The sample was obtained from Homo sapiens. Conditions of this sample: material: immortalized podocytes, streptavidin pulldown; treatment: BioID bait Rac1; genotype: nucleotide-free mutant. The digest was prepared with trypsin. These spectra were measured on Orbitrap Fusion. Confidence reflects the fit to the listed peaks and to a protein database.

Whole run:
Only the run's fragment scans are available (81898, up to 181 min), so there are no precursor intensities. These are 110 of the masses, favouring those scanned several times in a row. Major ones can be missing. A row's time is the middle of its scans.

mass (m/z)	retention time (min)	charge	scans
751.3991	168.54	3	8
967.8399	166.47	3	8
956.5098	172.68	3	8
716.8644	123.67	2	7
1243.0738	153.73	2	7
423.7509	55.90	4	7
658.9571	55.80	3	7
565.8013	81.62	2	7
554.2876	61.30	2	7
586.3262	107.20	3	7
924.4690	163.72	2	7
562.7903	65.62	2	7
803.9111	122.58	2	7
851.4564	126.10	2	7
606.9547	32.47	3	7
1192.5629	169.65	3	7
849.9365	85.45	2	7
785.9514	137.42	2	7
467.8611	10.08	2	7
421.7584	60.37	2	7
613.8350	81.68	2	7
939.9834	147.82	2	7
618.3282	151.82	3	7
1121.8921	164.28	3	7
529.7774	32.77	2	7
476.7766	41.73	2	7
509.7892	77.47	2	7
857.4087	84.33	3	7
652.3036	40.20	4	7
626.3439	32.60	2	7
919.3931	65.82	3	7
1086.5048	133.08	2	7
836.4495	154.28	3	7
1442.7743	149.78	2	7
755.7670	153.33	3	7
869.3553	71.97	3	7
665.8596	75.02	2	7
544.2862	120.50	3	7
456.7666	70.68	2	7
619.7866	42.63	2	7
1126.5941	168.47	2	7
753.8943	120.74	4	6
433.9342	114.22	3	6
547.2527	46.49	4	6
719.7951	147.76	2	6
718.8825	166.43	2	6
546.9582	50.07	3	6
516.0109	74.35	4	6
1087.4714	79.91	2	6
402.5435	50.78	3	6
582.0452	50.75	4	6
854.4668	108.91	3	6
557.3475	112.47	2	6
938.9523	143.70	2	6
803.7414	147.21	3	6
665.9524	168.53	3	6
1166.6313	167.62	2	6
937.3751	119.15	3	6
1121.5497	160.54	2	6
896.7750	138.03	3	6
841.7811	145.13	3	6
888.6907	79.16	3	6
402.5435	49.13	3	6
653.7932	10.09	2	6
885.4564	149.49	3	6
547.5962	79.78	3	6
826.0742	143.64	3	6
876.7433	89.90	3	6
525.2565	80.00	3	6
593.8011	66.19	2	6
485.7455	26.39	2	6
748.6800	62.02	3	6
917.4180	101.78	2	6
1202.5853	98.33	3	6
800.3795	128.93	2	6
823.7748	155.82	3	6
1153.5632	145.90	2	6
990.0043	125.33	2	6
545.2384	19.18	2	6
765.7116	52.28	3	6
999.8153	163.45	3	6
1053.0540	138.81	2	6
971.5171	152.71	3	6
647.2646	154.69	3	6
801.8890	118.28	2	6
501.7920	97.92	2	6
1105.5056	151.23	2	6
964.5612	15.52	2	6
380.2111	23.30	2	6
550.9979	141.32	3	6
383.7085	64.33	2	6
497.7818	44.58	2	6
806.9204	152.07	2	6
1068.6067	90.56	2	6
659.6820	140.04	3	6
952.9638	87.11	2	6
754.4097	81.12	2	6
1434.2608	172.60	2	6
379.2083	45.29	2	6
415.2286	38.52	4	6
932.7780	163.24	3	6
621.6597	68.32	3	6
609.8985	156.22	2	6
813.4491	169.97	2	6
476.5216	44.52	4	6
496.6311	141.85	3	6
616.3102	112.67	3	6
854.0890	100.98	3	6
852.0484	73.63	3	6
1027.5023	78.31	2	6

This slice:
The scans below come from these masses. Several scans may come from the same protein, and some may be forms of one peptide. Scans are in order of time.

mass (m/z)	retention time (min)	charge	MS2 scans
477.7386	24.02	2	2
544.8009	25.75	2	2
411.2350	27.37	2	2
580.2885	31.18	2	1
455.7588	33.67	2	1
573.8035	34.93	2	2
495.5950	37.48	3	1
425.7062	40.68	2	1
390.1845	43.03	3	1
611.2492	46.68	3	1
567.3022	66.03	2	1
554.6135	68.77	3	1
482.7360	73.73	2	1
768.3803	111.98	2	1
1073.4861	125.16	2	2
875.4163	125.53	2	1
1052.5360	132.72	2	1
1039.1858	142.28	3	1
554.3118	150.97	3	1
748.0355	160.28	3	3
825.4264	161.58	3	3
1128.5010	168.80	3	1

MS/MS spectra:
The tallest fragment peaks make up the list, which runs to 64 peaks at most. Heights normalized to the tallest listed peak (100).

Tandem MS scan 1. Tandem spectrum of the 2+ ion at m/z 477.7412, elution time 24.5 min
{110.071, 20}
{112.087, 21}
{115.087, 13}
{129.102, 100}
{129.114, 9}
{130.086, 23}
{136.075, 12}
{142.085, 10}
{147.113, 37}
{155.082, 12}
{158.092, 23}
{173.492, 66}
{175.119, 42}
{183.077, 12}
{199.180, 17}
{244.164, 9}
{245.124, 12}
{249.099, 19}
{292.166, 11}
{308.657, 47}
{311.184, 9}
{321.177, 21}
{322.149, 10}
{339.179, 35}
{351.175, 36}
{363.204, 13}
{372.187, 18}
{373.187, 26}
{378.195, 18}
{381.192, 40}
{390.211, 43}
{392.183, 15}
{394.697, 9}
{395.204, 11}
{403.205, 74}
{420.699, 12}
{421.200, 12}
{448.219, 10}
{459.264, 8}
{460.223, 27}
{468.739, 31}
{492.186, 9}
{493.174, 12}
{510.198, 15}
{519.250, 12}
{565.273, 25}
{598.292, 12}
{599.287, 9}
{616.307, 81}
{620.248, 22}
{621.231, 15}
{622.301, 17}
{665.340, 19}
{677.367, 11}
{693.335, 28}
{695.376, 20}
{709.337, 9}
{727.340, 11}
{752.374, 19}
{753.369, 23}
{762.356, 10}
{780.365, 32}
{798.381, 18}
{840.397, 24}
Ion assignments: y1 175.119, y4 390.211, y5 519.250, y6 616.307, y6++ 308.657, b2 183.077, b3 339.179, b5 565.273, b6 622.301, b7 693.335, b8 780.365, y1-NH3 158.092, y2-NH3 245.124, y4-NH3 373.187, y6-H2O 598.292, y6-NH3 599.287, y7-NH3++ 378.195, b3-NH3 322.149, b8-H2O 762.356, a2 155.082, a3 311.184, a7 665.340, a8 752.374, prec-H2O++ 468.739, R-NH3 immonium 112.087, R immonium 129.114
Putative peptide: (pyro)-QARPEGASR [confident, 99%]

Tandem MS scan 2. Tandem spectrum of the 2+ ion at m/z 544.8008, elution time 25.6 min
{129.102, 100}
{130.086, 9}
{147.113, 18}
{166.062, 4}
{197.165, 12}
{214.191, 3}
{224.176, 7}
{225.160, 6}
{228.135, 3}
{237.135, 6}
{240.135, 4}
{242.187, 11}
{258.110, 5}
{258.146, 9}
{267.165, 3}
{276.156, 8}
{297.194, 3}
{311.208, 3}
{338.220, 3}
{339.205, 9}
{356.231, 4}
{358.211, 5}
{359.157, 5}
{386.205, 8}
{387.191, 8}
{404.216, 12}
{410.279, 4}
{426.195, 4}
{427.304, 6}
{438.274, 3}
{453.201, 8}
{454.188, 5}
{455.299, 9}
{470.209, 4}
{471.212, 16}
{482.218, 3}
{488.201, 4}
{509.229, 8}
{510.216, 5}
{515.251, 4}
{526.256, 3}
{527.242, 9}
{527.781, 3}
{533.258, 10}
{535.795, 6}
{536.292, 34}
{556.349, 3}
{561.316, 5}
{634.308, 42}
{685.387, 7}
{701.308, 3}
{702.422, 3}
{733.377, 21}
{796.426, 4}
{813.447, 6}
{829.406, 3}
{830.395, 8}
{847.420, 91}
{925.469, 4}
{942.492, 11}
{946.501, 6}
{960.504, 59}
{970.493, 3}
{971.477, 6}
Ion assignments: y1 147.113, y2 276.156, y3 404.216, y4 533.258, y5 634.308, y6 733.377, y7 847.420, y8 960.504, b2 242.187, b3 356.231, b4 455.299, b5 556.349, b6 685.387, b7 813.447, b8 942.492, y1-H2O 129.102, y1-NH3 130.086, y2-H2O 258.146, y3-H2O 386.205, y3-NH3 387.191, y4-H2O 515.251, y7-H2O 829.406, y7-NH3 830.395, b2-H2O 224.176, b2-NH3 225.160, b3-H2O 338.220, b3-NH3 339.205, b4-NH3 438.274, b7-NH3 796.426, b8-NH3 925.469, a2 214.191, a4 427.304, prec-H2O++ 535.795, prec-NH3++ 536.292, internal-LN 228.135, internal-EQ 258.110, internal-TEQ 359.157, internal-TEQE 488.201
Putative peptide: KLNVTEQEK [confident, 99%]

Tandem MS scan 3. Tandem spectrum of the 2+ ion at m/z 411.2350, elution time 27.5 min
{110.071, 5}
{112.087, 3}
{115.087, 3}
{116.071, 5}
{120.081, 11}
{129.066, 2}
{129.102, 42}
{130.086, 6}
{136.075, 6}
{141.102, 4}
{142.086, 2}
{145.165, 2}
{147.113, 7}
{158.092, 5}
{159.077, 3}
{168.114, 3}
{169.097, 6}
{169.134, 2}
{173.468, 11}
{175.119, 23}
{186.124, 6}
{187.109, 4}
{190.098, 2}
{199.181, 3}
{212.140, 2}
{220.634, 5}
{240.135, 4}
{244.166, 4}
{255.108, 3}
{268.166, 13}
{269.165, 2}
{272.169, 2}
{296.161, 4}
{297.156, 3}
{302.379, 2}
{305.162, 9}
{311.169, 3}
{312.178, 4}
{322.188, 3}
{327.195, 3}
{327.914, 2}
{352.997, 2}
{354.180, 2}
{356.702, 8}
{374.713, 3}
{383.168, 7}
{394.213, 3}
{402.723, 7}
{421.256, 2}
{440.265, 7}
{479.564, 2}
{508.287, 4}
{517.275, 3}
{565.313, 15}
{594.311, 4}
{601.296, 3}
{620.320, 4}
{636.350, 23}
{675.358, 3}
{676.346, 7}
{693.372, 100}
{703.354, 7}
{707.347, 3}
Ion assignments: y1 175.119, y2 322.188, y3 421.256, y4 508.287, y5 565.313, y6 636.350, y7 693.372, b2 186.124, y1-NH3 158.092, y2-NH3 305.162, y7-H2O 675.358, y7-NH3 676.346, b2-H2O 168.114, b2-NH3 169.097, b3-NH3 240.135, b4-NH3 297.156, prec-NH3++ 402.723, internal-GA 129.066, internal-SV 187.109, R-NH3 immonium 112.087, F immonium 120.081
Putative peptide: KGAGSVFR [confident, 99%]

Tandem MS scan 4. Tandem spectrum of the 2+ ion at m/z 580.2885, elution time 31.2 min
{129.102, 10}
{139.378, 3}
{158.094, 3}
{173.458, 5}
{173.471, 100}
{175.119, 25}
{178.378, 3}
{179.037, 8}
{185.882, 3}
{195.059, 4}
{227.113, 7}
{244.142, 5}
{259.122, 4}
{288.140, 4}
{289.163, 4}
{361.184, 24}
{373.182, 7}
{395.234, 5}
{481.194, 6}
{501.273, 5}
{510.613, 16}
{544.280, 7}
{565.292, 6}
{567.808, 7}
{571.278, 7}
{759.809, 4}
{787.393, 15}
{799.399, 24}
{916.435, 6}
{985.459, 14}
Ion assignments: y1 175.119, y3 361.184, y7 787.393, y8 916.435, b2 244.142, b3 373.182, b7 799.399, b9 985.459, y1-NH3 158.094, b2-NH3 227.113, prec-H2O++ 571.278
Putative peptide: SREPLTDADR [fairly confident, 90%]

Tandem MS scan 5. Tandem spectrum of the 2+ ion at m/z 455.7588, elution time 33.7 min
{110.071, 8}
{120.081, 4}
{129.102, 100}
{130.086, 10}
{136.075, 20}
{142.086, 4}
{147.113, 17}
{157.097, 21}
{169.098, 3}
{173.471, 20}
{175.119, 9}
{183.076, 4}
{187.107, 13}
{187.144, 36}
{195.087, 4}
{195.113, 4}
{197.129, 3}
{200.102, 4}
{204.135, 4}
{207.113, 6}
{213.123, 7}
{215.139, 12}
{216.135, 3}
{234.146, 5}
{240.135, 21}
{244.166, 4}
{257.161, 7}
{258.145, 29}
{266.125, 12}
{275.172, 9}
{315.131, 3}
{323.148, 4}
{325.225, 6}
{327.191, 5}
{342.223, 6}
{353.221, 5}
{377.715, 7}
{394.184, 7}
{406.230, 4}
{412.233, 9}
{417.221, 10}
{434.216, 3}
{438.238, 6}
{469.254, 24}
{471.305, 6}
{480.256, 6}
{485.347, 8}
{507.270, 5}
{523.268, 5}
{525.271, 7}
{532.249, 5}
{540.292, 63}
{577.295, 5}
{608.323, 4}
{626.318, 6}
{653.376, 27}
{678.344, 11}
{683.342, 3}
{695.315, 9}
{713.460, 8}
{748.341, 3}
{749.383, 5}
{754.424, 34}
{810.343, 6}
Ion assignments: y1 147.113, y2 275.172, y3 412.233, y4 469.254, y5 540.292, y6 653.376, y6++ 327.191, y7 754.424, y7++ 377.715, b2 157.097, b3 258.145, y1-NH3 130.086, y2-H2O 257.161, y5-NH3 523.268, b3-H2O 240.135, b4-H2O 353.221, a2 129.102, internal-TL-CO 187.144, internal-GH 195.087, internal-TL-H2O 197.129, internal-TL 215.139, internal-HQ 266.125, internal-GHQ 323.148, internal-AGHQ 394.184, H immonium 110.071
Putative peptide: GVTLAGHQK [confident, 99%]

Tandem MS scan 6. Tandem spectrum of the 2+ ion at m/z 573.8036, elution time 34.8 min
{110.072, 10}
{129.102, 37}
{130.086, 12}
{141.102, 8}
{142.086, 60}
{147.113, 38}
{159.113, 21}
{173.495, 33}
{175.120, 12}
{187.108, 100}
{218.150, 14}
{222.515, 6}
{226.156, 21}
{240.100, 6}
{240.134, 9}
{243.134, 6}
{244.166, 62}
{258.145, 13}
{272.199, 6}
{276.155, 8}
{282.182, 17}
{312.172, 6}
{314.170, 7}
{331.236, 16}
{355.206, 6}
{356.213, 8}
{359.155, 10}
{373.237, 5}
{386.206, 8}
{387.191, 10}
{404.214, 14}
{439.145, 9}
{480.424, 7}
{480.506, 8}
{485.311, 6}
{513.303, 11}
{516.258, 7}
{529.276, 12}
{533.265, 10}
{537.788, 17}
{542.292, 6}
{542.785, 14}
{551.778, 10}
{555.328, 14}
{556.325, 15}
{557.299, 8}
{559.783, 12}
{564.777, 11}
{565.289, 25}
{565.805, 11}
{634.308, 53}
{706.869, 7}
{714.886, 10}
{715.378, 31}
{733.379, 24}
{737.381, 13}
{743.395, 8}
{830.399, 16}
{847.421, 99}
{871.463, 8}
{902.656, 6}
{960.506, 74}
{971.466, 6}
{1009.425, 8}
Relative to scan 2, this peptide measures about 58.01 Da heavier. The peaks in common include scan 2's y1, y2, y3, y4, y5, y6, y7 and y8. Moved by the same mass: scan 2's b4 to 513.303, b6 to 743.395, b7 to 871.463.
Ion assignments: y1 147.113, y2 276.155, y3 404.214, y4 533.265, y5 634.308, y6 733.379, y7 847.421, y8 960.506, b4 513.303, b6 743.395, b7 871.463, y1-H2O 129.102, y1-NH3 130.086, y2-H2O 258.145, y3-H2O 386.206, y3-NH3 387.191, y6-H2O 715.378, y7-NH3 830.399, b2-H2O 282.182, a1 159.113, a2 272.199, a4 485.311, prec-NH3++ 565.289, internal-TEQ 359.155
Putative peptide: K(cm)LNVTEQEK [leaning, 75%]

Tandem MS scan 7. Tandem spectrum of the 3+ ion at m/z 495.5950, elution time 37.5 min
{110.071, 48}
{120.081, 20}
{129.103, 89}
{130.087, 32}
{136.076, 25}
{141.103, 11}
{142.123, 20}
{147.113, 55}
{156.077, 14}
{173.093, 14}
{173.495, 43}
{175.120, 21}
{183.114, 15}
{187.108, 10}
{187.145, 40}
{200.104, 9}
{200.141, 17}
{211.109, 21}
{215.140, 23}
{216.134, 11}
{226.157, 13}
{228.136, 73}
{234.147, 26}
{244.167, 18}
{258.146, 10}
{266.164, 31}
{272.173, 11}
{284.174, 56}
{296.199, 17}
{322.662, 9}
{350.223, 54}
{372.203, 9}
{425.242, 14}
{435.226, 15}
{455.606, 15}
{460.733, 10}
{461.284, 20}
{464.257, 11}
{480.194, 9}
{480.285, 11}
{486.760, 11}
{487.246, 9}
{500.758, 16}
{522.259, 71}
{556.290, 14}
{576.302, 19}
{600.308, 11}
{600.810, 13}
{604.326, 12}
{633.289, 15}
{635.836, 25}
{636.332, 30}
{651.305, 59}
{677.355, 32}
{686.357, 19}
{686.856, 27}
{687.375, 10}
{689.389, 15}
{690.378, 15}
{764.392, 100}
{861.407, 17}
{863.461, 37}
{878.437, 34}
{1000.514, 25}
Ion assignments: y1 147.113, y2 234.147, y6 576.302, y7 677.355, y9 863.461, y10 1000.514, y10++ 500.758, y12++ 600.308, y13++ 635.836, y14++ 686.357, b2 215.140, y1-H2O 129.103, y1-NH3 130.087, y2-H2O 216.134, b6-H2O 604.326, a2 187.145, internal-VTG 258.146, H immonium 110.071, y12++ iso1 600.810, y13++ iso1 636.332, y14++ iso1 686.856
Putative peptide: ITAAQHSVTGS(fo)AVSK [fairly confident, 85%]

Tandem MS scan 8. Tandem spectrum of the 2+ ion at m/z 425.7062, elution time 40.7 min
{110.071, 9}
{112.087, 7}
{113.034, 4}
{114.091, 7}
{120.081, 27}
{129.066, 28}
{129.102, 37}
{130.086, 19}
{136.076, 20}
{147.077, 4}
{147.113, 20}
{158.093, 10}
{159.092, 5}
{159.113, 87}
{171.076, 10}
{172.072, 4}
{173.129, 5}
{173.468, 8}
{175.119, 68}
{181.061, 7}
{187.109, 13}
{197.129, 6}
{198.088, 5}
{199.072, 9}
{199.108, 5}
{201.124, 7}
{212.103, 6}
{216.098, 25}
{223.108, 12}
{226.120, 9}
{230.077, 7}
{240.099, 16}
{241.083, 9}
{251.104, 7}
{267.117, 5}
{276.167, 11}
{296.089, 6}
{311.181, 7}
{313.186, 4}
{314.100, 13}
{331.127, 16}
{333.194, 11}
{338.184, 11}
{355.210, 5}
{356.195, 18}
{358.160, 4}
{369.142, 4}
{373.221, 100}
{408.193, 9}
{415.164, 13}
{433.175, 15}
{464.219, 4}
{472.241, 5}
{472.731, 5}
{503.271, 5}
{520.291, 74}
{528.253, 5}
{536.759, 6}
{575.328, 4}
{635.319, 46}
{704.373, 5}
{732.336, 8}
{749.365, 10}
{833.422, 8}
Ion assignments: y1 175.119, y2 276.167, y3 373.221, y4 520.291, y5 635.319, y6 749.365, b2 216.098, b3 331.127, y1-NH3 158.093, y3-H2O 355.210, y3-NH3 356.195, y4-NH3 503.271, y6-NH3 732.336, b2-H2O 198.088, b2-NH3 199.072, b3-NH3 314.100, internal-PT 199.108, internal-ND 230.077, R-NH3 immonium 112.087, F immonium 120.081
Putative peptide: TNDFPTR [confident, 99%]

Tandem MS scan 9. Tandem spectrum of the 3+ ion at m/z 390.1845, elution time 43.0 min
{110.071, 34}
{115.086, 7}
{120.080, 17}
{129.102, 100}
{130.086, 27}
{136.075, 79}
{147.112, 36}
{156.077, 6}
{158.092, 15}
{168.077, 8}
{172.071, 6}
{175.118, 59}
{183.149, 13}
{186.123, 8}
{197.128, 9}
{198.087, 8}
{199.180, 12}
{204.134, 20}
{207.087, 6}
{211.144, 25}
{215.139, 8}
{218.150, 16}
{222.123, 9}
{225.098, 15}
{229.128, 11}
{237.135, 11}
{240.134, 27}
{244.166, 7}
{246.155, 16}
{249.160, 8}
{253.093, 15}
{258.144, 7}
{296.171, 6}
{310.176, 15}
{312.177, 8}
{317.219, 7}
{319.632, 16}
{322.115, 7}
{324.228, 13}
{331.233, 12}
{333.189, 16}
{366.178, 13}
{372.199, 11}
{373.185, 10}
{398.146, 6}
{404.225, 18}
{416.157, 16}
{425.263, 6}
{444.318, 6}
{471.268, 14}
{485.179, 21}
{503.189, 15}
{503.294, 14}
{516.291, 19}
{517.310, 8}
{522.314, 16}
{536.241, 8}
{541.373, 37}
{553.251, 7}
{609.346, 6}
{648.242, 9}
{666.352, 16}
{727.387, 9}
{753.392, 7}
Ion assignments: y1 175.118, y2 246.155, y3 333.189, y5 503.294, y6 666.352, y7 753.392, b3 416.157, b4 503.189, y1-NH3 158.092, y2-NH3 229.128, y4-H2O 372.199, y4-NH3 373.185, b3-H2O 398.146, b4-H2O 485.179, b5-H2O 648.242, internal-LGS-H2O 240.134, internal-LGS 258.144, H immonium 110.071, Y immonium 136.075
Putative peptide: YDHSYLGSAR [confident, 99%]

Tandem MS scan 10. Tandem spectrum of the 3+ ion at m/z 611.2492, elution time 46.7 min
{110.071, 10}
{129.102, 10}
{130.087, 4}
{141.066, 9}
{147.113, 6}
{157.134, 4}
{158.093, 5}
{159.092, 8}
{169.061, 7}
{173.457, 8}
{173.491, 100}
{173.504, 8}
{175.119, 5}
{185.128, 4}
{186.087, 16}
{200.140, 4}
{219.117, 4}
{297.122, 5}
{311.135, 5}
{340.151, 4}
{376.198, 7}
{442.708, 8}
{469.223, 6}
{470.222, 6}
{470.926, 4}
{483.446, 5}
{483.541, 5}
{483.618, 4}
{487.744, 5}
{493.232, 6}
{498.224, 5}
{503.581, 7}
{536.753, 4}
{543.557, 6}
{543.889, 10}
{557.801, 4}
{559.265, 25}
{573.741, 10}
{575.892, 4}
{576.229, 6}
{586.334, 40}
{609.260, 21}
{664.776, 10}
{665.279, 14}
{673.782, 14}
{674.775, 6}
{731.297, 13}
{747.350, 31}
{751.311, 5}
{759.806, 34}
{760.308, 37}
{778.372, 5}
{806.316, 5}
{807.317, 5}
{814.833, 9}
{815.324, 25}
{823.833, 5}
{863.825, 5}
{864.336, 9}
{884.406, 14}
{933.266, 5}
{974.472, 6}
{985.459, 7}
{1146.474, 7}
Ion assignments: y1 175.119, y3 376.198, y5 586.334, y6 747.350, y7 884.406, y7++ 442.708, y8 985.459, y8++ 493.232, y9 1146.474, y9++ 573.741, y10++ 609.260, y11++ 673.782, y12++ 731.297, y13++ 759.806, y14++ 823.833, b2 186.087, y11-H2O++ 664.776, y14-H2O++ 814.833, y14-NH3++ 815.324, b2-NH3 169.061, b3-NH3 297.122, a2 158.093, H immonium 110.071, y11-H2O++ iso1 665.279, y13++ iso1 760.308
Putative peptide: ANQGDEAC(cm)THC(cm)PINSR [confident, 99%]

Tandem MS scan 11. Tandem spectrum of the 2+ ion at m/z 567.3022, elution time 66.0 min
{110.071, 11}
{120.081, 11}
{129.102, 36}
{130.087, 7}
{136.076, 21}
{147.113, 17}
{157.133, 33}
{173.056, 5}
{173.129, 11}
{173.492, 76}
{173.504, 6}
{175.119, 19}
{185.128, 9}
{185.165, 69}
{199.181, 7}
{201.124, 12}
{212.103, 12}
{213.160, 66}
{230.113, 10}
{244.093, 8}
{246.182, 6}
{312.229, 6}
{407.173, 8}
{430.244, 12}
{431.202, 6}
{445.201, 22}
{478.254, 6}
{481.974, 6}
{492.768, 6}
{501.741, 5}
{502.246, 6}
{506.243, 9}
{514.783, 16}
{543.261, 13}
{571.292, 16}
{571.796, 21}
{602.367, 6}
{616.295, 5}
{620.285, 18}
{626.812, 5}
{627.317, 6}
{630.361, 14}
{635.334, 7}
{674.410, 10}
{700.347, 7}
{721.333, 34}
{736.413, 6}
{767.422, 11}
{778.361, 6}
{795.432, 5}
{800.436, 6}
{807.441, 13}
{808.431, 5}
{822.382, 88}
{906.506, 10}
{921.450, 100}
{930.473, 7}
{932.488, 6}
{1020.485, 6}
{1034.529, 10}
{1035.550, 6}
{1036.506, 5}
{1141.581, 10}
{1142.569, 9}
Ion assignments: y1 175.119, y3 407.173, y4 506.243, y5 620.285, y6 721.333, y7 822.382, y8 921.450, y9 1034.529, b2 213.160, b3 312.229, a2 185.165, internal-VT-CO 173.129, internal-VT 201.124
Putative peptide: VLVTTNVC(cm)AR [confident, 99%]

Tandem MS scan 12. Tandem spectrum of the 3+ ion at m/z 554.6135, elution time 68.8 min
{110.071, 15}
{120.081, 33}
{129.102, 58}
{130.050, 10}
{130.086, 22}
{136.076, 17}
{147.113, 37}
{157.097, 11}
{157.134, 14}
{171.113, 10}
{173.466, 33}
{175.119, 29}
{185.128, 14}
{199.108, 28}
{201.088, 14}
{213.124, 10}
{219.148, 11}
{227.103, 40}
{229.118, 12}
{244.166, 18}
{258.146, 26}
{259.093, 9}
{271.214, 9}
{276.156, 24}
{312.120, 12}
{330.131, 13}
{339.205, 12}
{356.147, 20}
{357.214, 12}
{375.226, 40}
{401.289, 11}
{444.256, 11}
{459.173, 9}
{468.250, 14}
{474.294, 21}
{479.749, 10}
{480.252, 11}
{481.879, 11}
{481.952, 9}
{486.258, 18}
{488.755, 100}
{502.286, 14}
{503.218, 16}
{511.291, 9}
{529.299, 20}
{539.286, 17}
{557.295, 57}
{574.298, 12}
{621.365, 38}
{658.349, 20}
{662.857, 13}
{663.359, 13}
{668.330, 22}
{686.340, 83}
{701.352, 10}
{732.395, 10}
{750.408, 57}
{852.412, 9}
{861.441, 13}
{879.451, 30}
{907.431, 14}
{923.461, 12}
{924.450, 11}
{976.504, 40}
Ion assignments: y1 147.113, y2 276.156, y3 375.226, y4 474.294, y5 621.365, y6 750.408, y7 879.451, y8 976.504, y8++ 488.755, b3 357.214, b4 486.258, b5 557.295, b6 686.340, y1-H2O 129.102, y1-NH3 130.086, y2-H2O 258.146, y6-H2O 732.395, y7-H2O 861.441, y8-H2O++ 479.749, b3-H2O 339.205, b4-H2O 468.250, b5-H2O 539.286, b6-H2O 668.330, a5 529.299, internal-EP-CO 199.108, internal-EA 201.088, internal-EP 227.103, internal-VE 229.118, internal-EE 259.093, internal-EEA-H2O 312.120, internal-EEA 330.131, internal-EPE 356.147, internal-EEAE 459.173, internal-PEEF 503.218, internal-PEEFVV 701.352, F immonium 120.081, y8-H2O++ iso1 480.252
Putative peptide: KVEEAEPEEFVVEK [confident, 99%]

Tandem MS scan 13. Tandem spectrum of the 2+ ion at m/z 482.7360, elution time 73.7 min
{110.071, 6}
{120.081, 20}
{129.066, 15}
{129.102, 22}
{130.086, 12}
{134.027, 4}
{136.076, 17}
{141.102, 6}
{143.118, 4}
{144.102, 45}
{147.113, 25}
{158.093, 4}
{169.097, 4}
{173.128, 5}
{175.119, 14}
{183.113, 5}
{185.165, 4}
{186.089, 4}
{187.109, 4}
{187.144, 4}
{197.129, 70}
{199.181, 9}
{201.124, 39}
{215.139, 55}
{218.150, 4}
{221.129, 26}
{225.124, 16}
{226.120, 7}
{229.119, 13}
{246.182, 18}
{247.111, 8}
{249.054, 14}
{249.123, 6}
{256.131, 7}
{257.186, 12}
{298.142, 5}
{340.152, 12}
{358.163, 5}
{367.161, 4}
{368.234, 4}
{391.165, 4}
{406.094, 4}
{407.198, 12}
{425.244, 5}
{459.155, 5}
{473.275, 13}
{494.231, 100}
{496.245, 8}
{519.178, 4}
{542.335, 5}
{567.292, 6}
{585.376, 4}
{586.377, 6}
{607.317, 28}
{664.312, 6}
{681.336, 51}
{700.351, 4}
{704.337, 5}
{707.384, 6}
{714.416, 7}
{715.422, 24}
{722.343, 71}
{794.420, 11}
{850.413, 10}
Ion assignments: y1 147.113, y2 246.182, y3 407.198, y4 494.231, y5 607.317, y6 722.343, b3 358.163, y1-H2O 129.102, y1-NH3 130.086, y6-H2O 704.337, b2-H2O 225.124, b3-H2O 340.152, a2 215.139
Putative peptide: EIDISC(cm)VK [confident, 99%]

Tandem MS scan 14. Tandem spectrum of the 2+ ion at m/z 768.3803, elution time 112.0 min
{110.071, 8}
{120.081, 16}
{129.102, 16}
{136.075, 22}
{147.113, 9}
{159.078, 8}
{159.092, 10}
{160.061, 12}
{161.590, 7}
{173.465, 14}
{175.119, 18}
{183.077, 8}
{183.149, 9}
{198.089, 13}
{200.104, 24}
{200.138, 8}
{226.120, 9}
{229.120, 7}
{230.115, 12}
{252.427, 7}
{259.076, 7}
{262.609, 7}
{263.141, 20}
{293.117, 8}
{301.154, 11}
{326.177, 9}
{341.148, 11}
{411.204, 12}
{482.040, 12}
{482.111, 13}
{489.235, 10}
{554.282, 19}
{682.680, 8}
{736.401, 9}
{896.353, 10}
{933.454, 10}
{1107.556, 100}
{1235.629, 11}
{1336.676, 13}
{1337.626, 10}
Ion assignments: y1 175.119, y6 736.401, y9 1107.556, y9++ 554.282, y11 1235.629, y12 1336.676, b2 200.104, b3 301.154, b2-NH3 183.077, b4-NH3 341.148, b5-H2O 411.204, internal-TG 159.078, internal-GAP 226.120, internal-DI 229.120, internal-QT 230.115, internal-PC(cm) 259.076, F immonium 120.081
Putative peptide: AQTGAPC(cm)LSFDIVR [fairly confident, 90%]

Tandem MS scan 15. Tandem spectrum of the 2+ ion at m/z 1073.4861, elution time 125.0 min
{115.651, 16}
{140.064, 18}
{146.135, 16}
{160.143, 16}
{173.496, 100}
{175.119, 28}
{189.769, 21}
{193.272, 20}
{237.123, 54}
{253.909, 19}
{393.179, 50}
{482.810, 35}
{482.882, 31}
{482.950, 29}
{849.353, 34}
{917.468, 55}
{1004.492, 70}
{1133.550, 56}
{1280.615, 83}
Ion assignments: y1 175.119, y7 917.468, y8 1004.492, y9 1133.550, y10 1280.615, b3 393.179, b7-NH3 849.353, a2 237.123
Putative peptide: TYQVC(cm)NVFESSQNNWLR [fairly confident, 90%]

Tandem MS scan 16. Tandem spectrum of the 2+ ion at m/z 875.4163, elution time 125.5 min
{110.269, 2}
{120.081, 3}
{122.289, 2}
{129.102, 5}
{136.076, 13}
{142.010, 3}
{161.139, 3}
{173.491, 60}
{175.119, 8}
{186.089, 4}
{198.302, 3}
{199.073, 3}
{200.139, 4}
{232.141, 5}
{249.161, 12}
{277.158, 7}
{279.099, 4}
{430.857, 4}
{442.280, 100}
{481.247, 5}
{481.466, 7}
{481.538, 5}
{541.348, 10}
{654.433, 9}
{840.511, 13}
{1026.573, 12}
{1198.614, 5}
Ion assignments: y1 175.119, y2 232.141, y4 442.280, y5 541.348, y6 654.433, y7 840.511, y9 1026.573, y11 1198.614, b2 277.158, a2 249.161, Y immonium 136.076
Putative peptide: LYC(cm)NGDGEWLVPIGR [confident, 99%]

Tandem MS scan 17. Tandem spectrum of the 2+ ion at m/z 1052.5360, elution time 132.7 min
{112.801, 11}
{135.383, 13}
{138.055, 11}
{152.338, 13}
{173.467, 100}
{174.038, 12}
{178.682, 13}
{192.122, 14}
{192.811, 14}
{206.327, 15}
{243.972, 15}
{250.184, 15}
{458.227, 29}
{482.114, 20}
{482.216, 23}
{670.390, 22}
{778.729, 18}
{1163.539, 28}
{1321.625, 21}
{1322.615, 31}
Ion assignments: y10 1163.539, y12 1321.625, b4 458.227, b6 670.390
Putative peptide: ISEQIVIGTPGTVLDWC(cm)SK [tentative, 60%]

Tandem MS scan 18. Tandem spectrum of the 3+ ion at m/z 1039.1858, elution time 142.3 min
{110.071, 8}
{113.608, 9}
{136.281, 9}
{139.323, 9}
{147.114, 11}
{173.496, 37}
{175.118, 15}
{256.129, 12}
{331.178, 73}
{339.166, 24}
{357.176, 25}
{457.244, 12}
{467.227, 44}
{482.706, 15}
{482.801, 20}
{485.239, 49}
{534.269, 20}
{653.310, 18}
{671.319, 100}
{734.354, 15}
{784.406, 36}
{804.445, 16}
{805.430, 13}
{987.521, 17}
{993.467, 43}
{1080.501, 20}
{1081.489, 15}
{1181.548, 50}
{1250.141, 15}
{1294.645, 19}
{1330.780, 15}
Ion assignments: none made
Putative peptide: no peptide assigned

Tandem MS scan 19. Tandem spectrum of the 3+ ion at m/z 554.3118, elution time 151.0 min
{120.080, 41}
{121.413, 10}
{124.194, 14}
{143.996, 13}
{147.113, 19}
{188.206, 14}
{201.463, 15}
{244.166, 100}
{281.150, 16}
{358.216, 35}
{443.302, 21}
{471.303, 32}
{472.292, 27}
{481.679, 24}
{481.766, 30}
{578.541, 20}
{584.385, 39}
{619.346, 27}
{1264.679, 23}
Ion assignments: y1 147.113, y2 244.166, y5 619.346, b3 358.216, b4 471.303, b5 584.385, a4 443.302, F immonium 120.080
Putative peptide: IPFIILSEEFIDPK [fairly confident, 90%]

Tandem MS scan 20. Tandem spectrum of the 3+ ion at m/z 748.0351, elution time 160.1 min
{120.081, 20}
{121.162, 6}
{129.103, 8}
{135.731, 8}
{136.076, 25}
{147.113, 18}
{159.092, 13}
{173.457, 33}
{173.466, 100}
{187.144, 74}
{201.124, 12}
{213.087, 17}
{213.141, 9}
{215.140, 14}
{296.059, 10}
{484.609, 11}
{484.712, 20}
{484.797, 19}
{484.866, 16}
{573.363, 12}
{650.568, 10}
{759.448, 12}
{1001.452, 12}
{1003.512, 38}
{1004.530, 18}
Ion assignments: y1 147.113, y5 573.363, y6 759.448, y8 1003.512, b2 215.140, y1-H2O 129.103, a2 187.144, internal-TV 201.124, internal-PD 213.087, F immonium 120.081, Y immonium 136.076, W immonium 159.092
Putative peptide: TIPDYTSFNTVDEWLEAIK [fairly confident, 90%]

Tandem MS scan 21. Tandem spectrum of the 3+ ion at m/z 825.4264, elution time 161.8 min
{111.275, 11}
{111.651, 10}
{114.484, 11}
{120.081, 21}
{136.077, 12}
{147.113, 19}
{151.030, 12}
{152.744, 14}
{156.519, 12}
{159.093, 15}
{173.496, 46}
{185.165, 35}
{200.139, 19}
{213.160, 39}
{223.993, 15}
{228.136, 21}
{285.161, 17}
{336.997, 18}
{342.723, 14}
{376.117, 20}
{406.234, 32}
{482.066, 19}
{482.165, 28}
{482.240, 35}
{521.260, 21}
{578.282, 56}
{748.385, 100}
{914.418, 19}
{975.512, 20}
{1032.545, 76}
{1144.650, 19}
Ion assignments: y1 147.113, y4 406.234, y5 521.260, y6 578.282, y8 748.385, y10 975.512, y11 1032.545, b2 213.160, b9-H2O 914.418, a2 185.165, internal-NL-CO 200.139, internal-NL 228.136
Putative peptide: LVSDDLDSSLANLVGNLGIGN(deam)GTTK [fairly confident, 90%]

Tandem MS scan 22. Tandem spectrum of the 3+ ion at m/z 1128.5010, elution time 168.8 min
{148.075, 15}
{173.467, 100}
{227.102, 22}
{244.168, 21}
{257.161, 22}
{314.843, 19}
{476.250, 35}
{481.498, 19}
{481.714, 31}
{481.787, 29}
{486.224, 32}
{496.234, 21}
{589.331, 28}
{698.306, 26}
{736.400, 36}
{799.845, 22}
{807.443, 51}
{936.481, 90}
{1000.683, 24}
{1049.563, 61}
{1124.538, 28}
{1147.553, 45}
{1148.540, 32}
Ion assignments: y4 476.250, y5 589.331, y6 736.400, y7 807.443, y8 936.481, y9 1049.563, y2-H2O 257.161, internal-EENL 486.224, internal-PEENLD 698.306
Putative peptide: GFTDADNTWEPEENLDC(cm)PELIEAFLNSQK [tentative, 60%]

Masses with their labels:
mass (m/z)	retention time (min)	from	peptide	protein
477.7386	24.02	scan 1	(pyro)-QARPEGASR	ILDR2
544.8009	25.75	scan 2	KLNVTEQEK	ENO1
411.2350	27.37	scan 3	KGAGSVFR	RPL8
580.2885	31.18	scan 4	SREPLTDADR	ILDR2
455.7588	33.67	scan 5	GVTLAGHQK	EPHB2 (or a close relative)
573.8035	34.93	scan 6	K(cm)LNVTEQEK (uncertain)	ENO1, if the peptide is right
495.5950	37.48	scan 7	ITAAQHSVTGS(fo)AVSK	PICALM
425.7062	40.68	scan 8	TNDFPTR	ILDR2
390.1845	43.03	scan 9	YDHSYLGSAR	ILDR2
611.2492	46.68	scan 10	ANQGDEAC(cm)THC(cm)PINSR	EPHB2
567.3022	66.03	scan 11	VLVTTNVC(cm)AR	DDX19A (or a close relative)
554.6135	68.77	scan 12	KVEEAEPEEFVVEK	CBX3
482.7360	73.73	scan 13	EIDISC(cm)VK	EPHB2
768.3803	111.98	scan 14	AQTGAPC(cm)LSFDIVR	GRWD1
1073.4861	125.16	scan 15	TYQVC(cm)NVFESSQNNWLR	EPHB2
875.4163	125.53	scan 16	LYC(cm)NGDGEWLVPIGR	EPHB2
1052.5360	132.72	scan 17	ISEQIVIGTPGTVLDWC(cm)SK (uncertain)	DDX19A (or a close relative), if the peptide is right
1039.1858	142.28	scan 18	unlabelled	-
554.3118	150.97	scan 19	IPFIILSEEFIDPK	VANGL1
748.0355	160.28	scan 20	TIPDYTSFNTVDEWLEAIK	EPHB2
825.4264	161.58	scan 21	LVSDDLDSSLANLVGNLGIGN(deam)GTTK	PICALM
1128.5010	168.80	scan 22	GFTDADNTWEPEENLDC(cm)PELIEAFLNSQK (uncertain)	CBX3, if the peptide is right

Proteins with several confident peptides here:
- Scans 1, 4, 8 and 9: 4 peptides of Immunoglobulin-like domain-containing receptor 2 (ILDR2, Q71H61). These scans cover residues 484-493, 524-533, 536-544 and 628-634 of its 639 residues.
- Scans 5, 10, 13, 15, 16 and 20: 6 peptides of Ephrin type-B receptor 2 (EPHB2, P29323). These scans cover residues 58-74, 239-253, 279-294, 615-622, 908-926 and 957-965 of its 1055 residues. 1 of the peptides could also come from a close relative.
- Scans 7 and 21: 2 peptides of Phosphatidylinositol-binding clathrin assembly protein (PICALM, Q13492). These scans cover residues 10-24 and 535-559 of its 652 residues.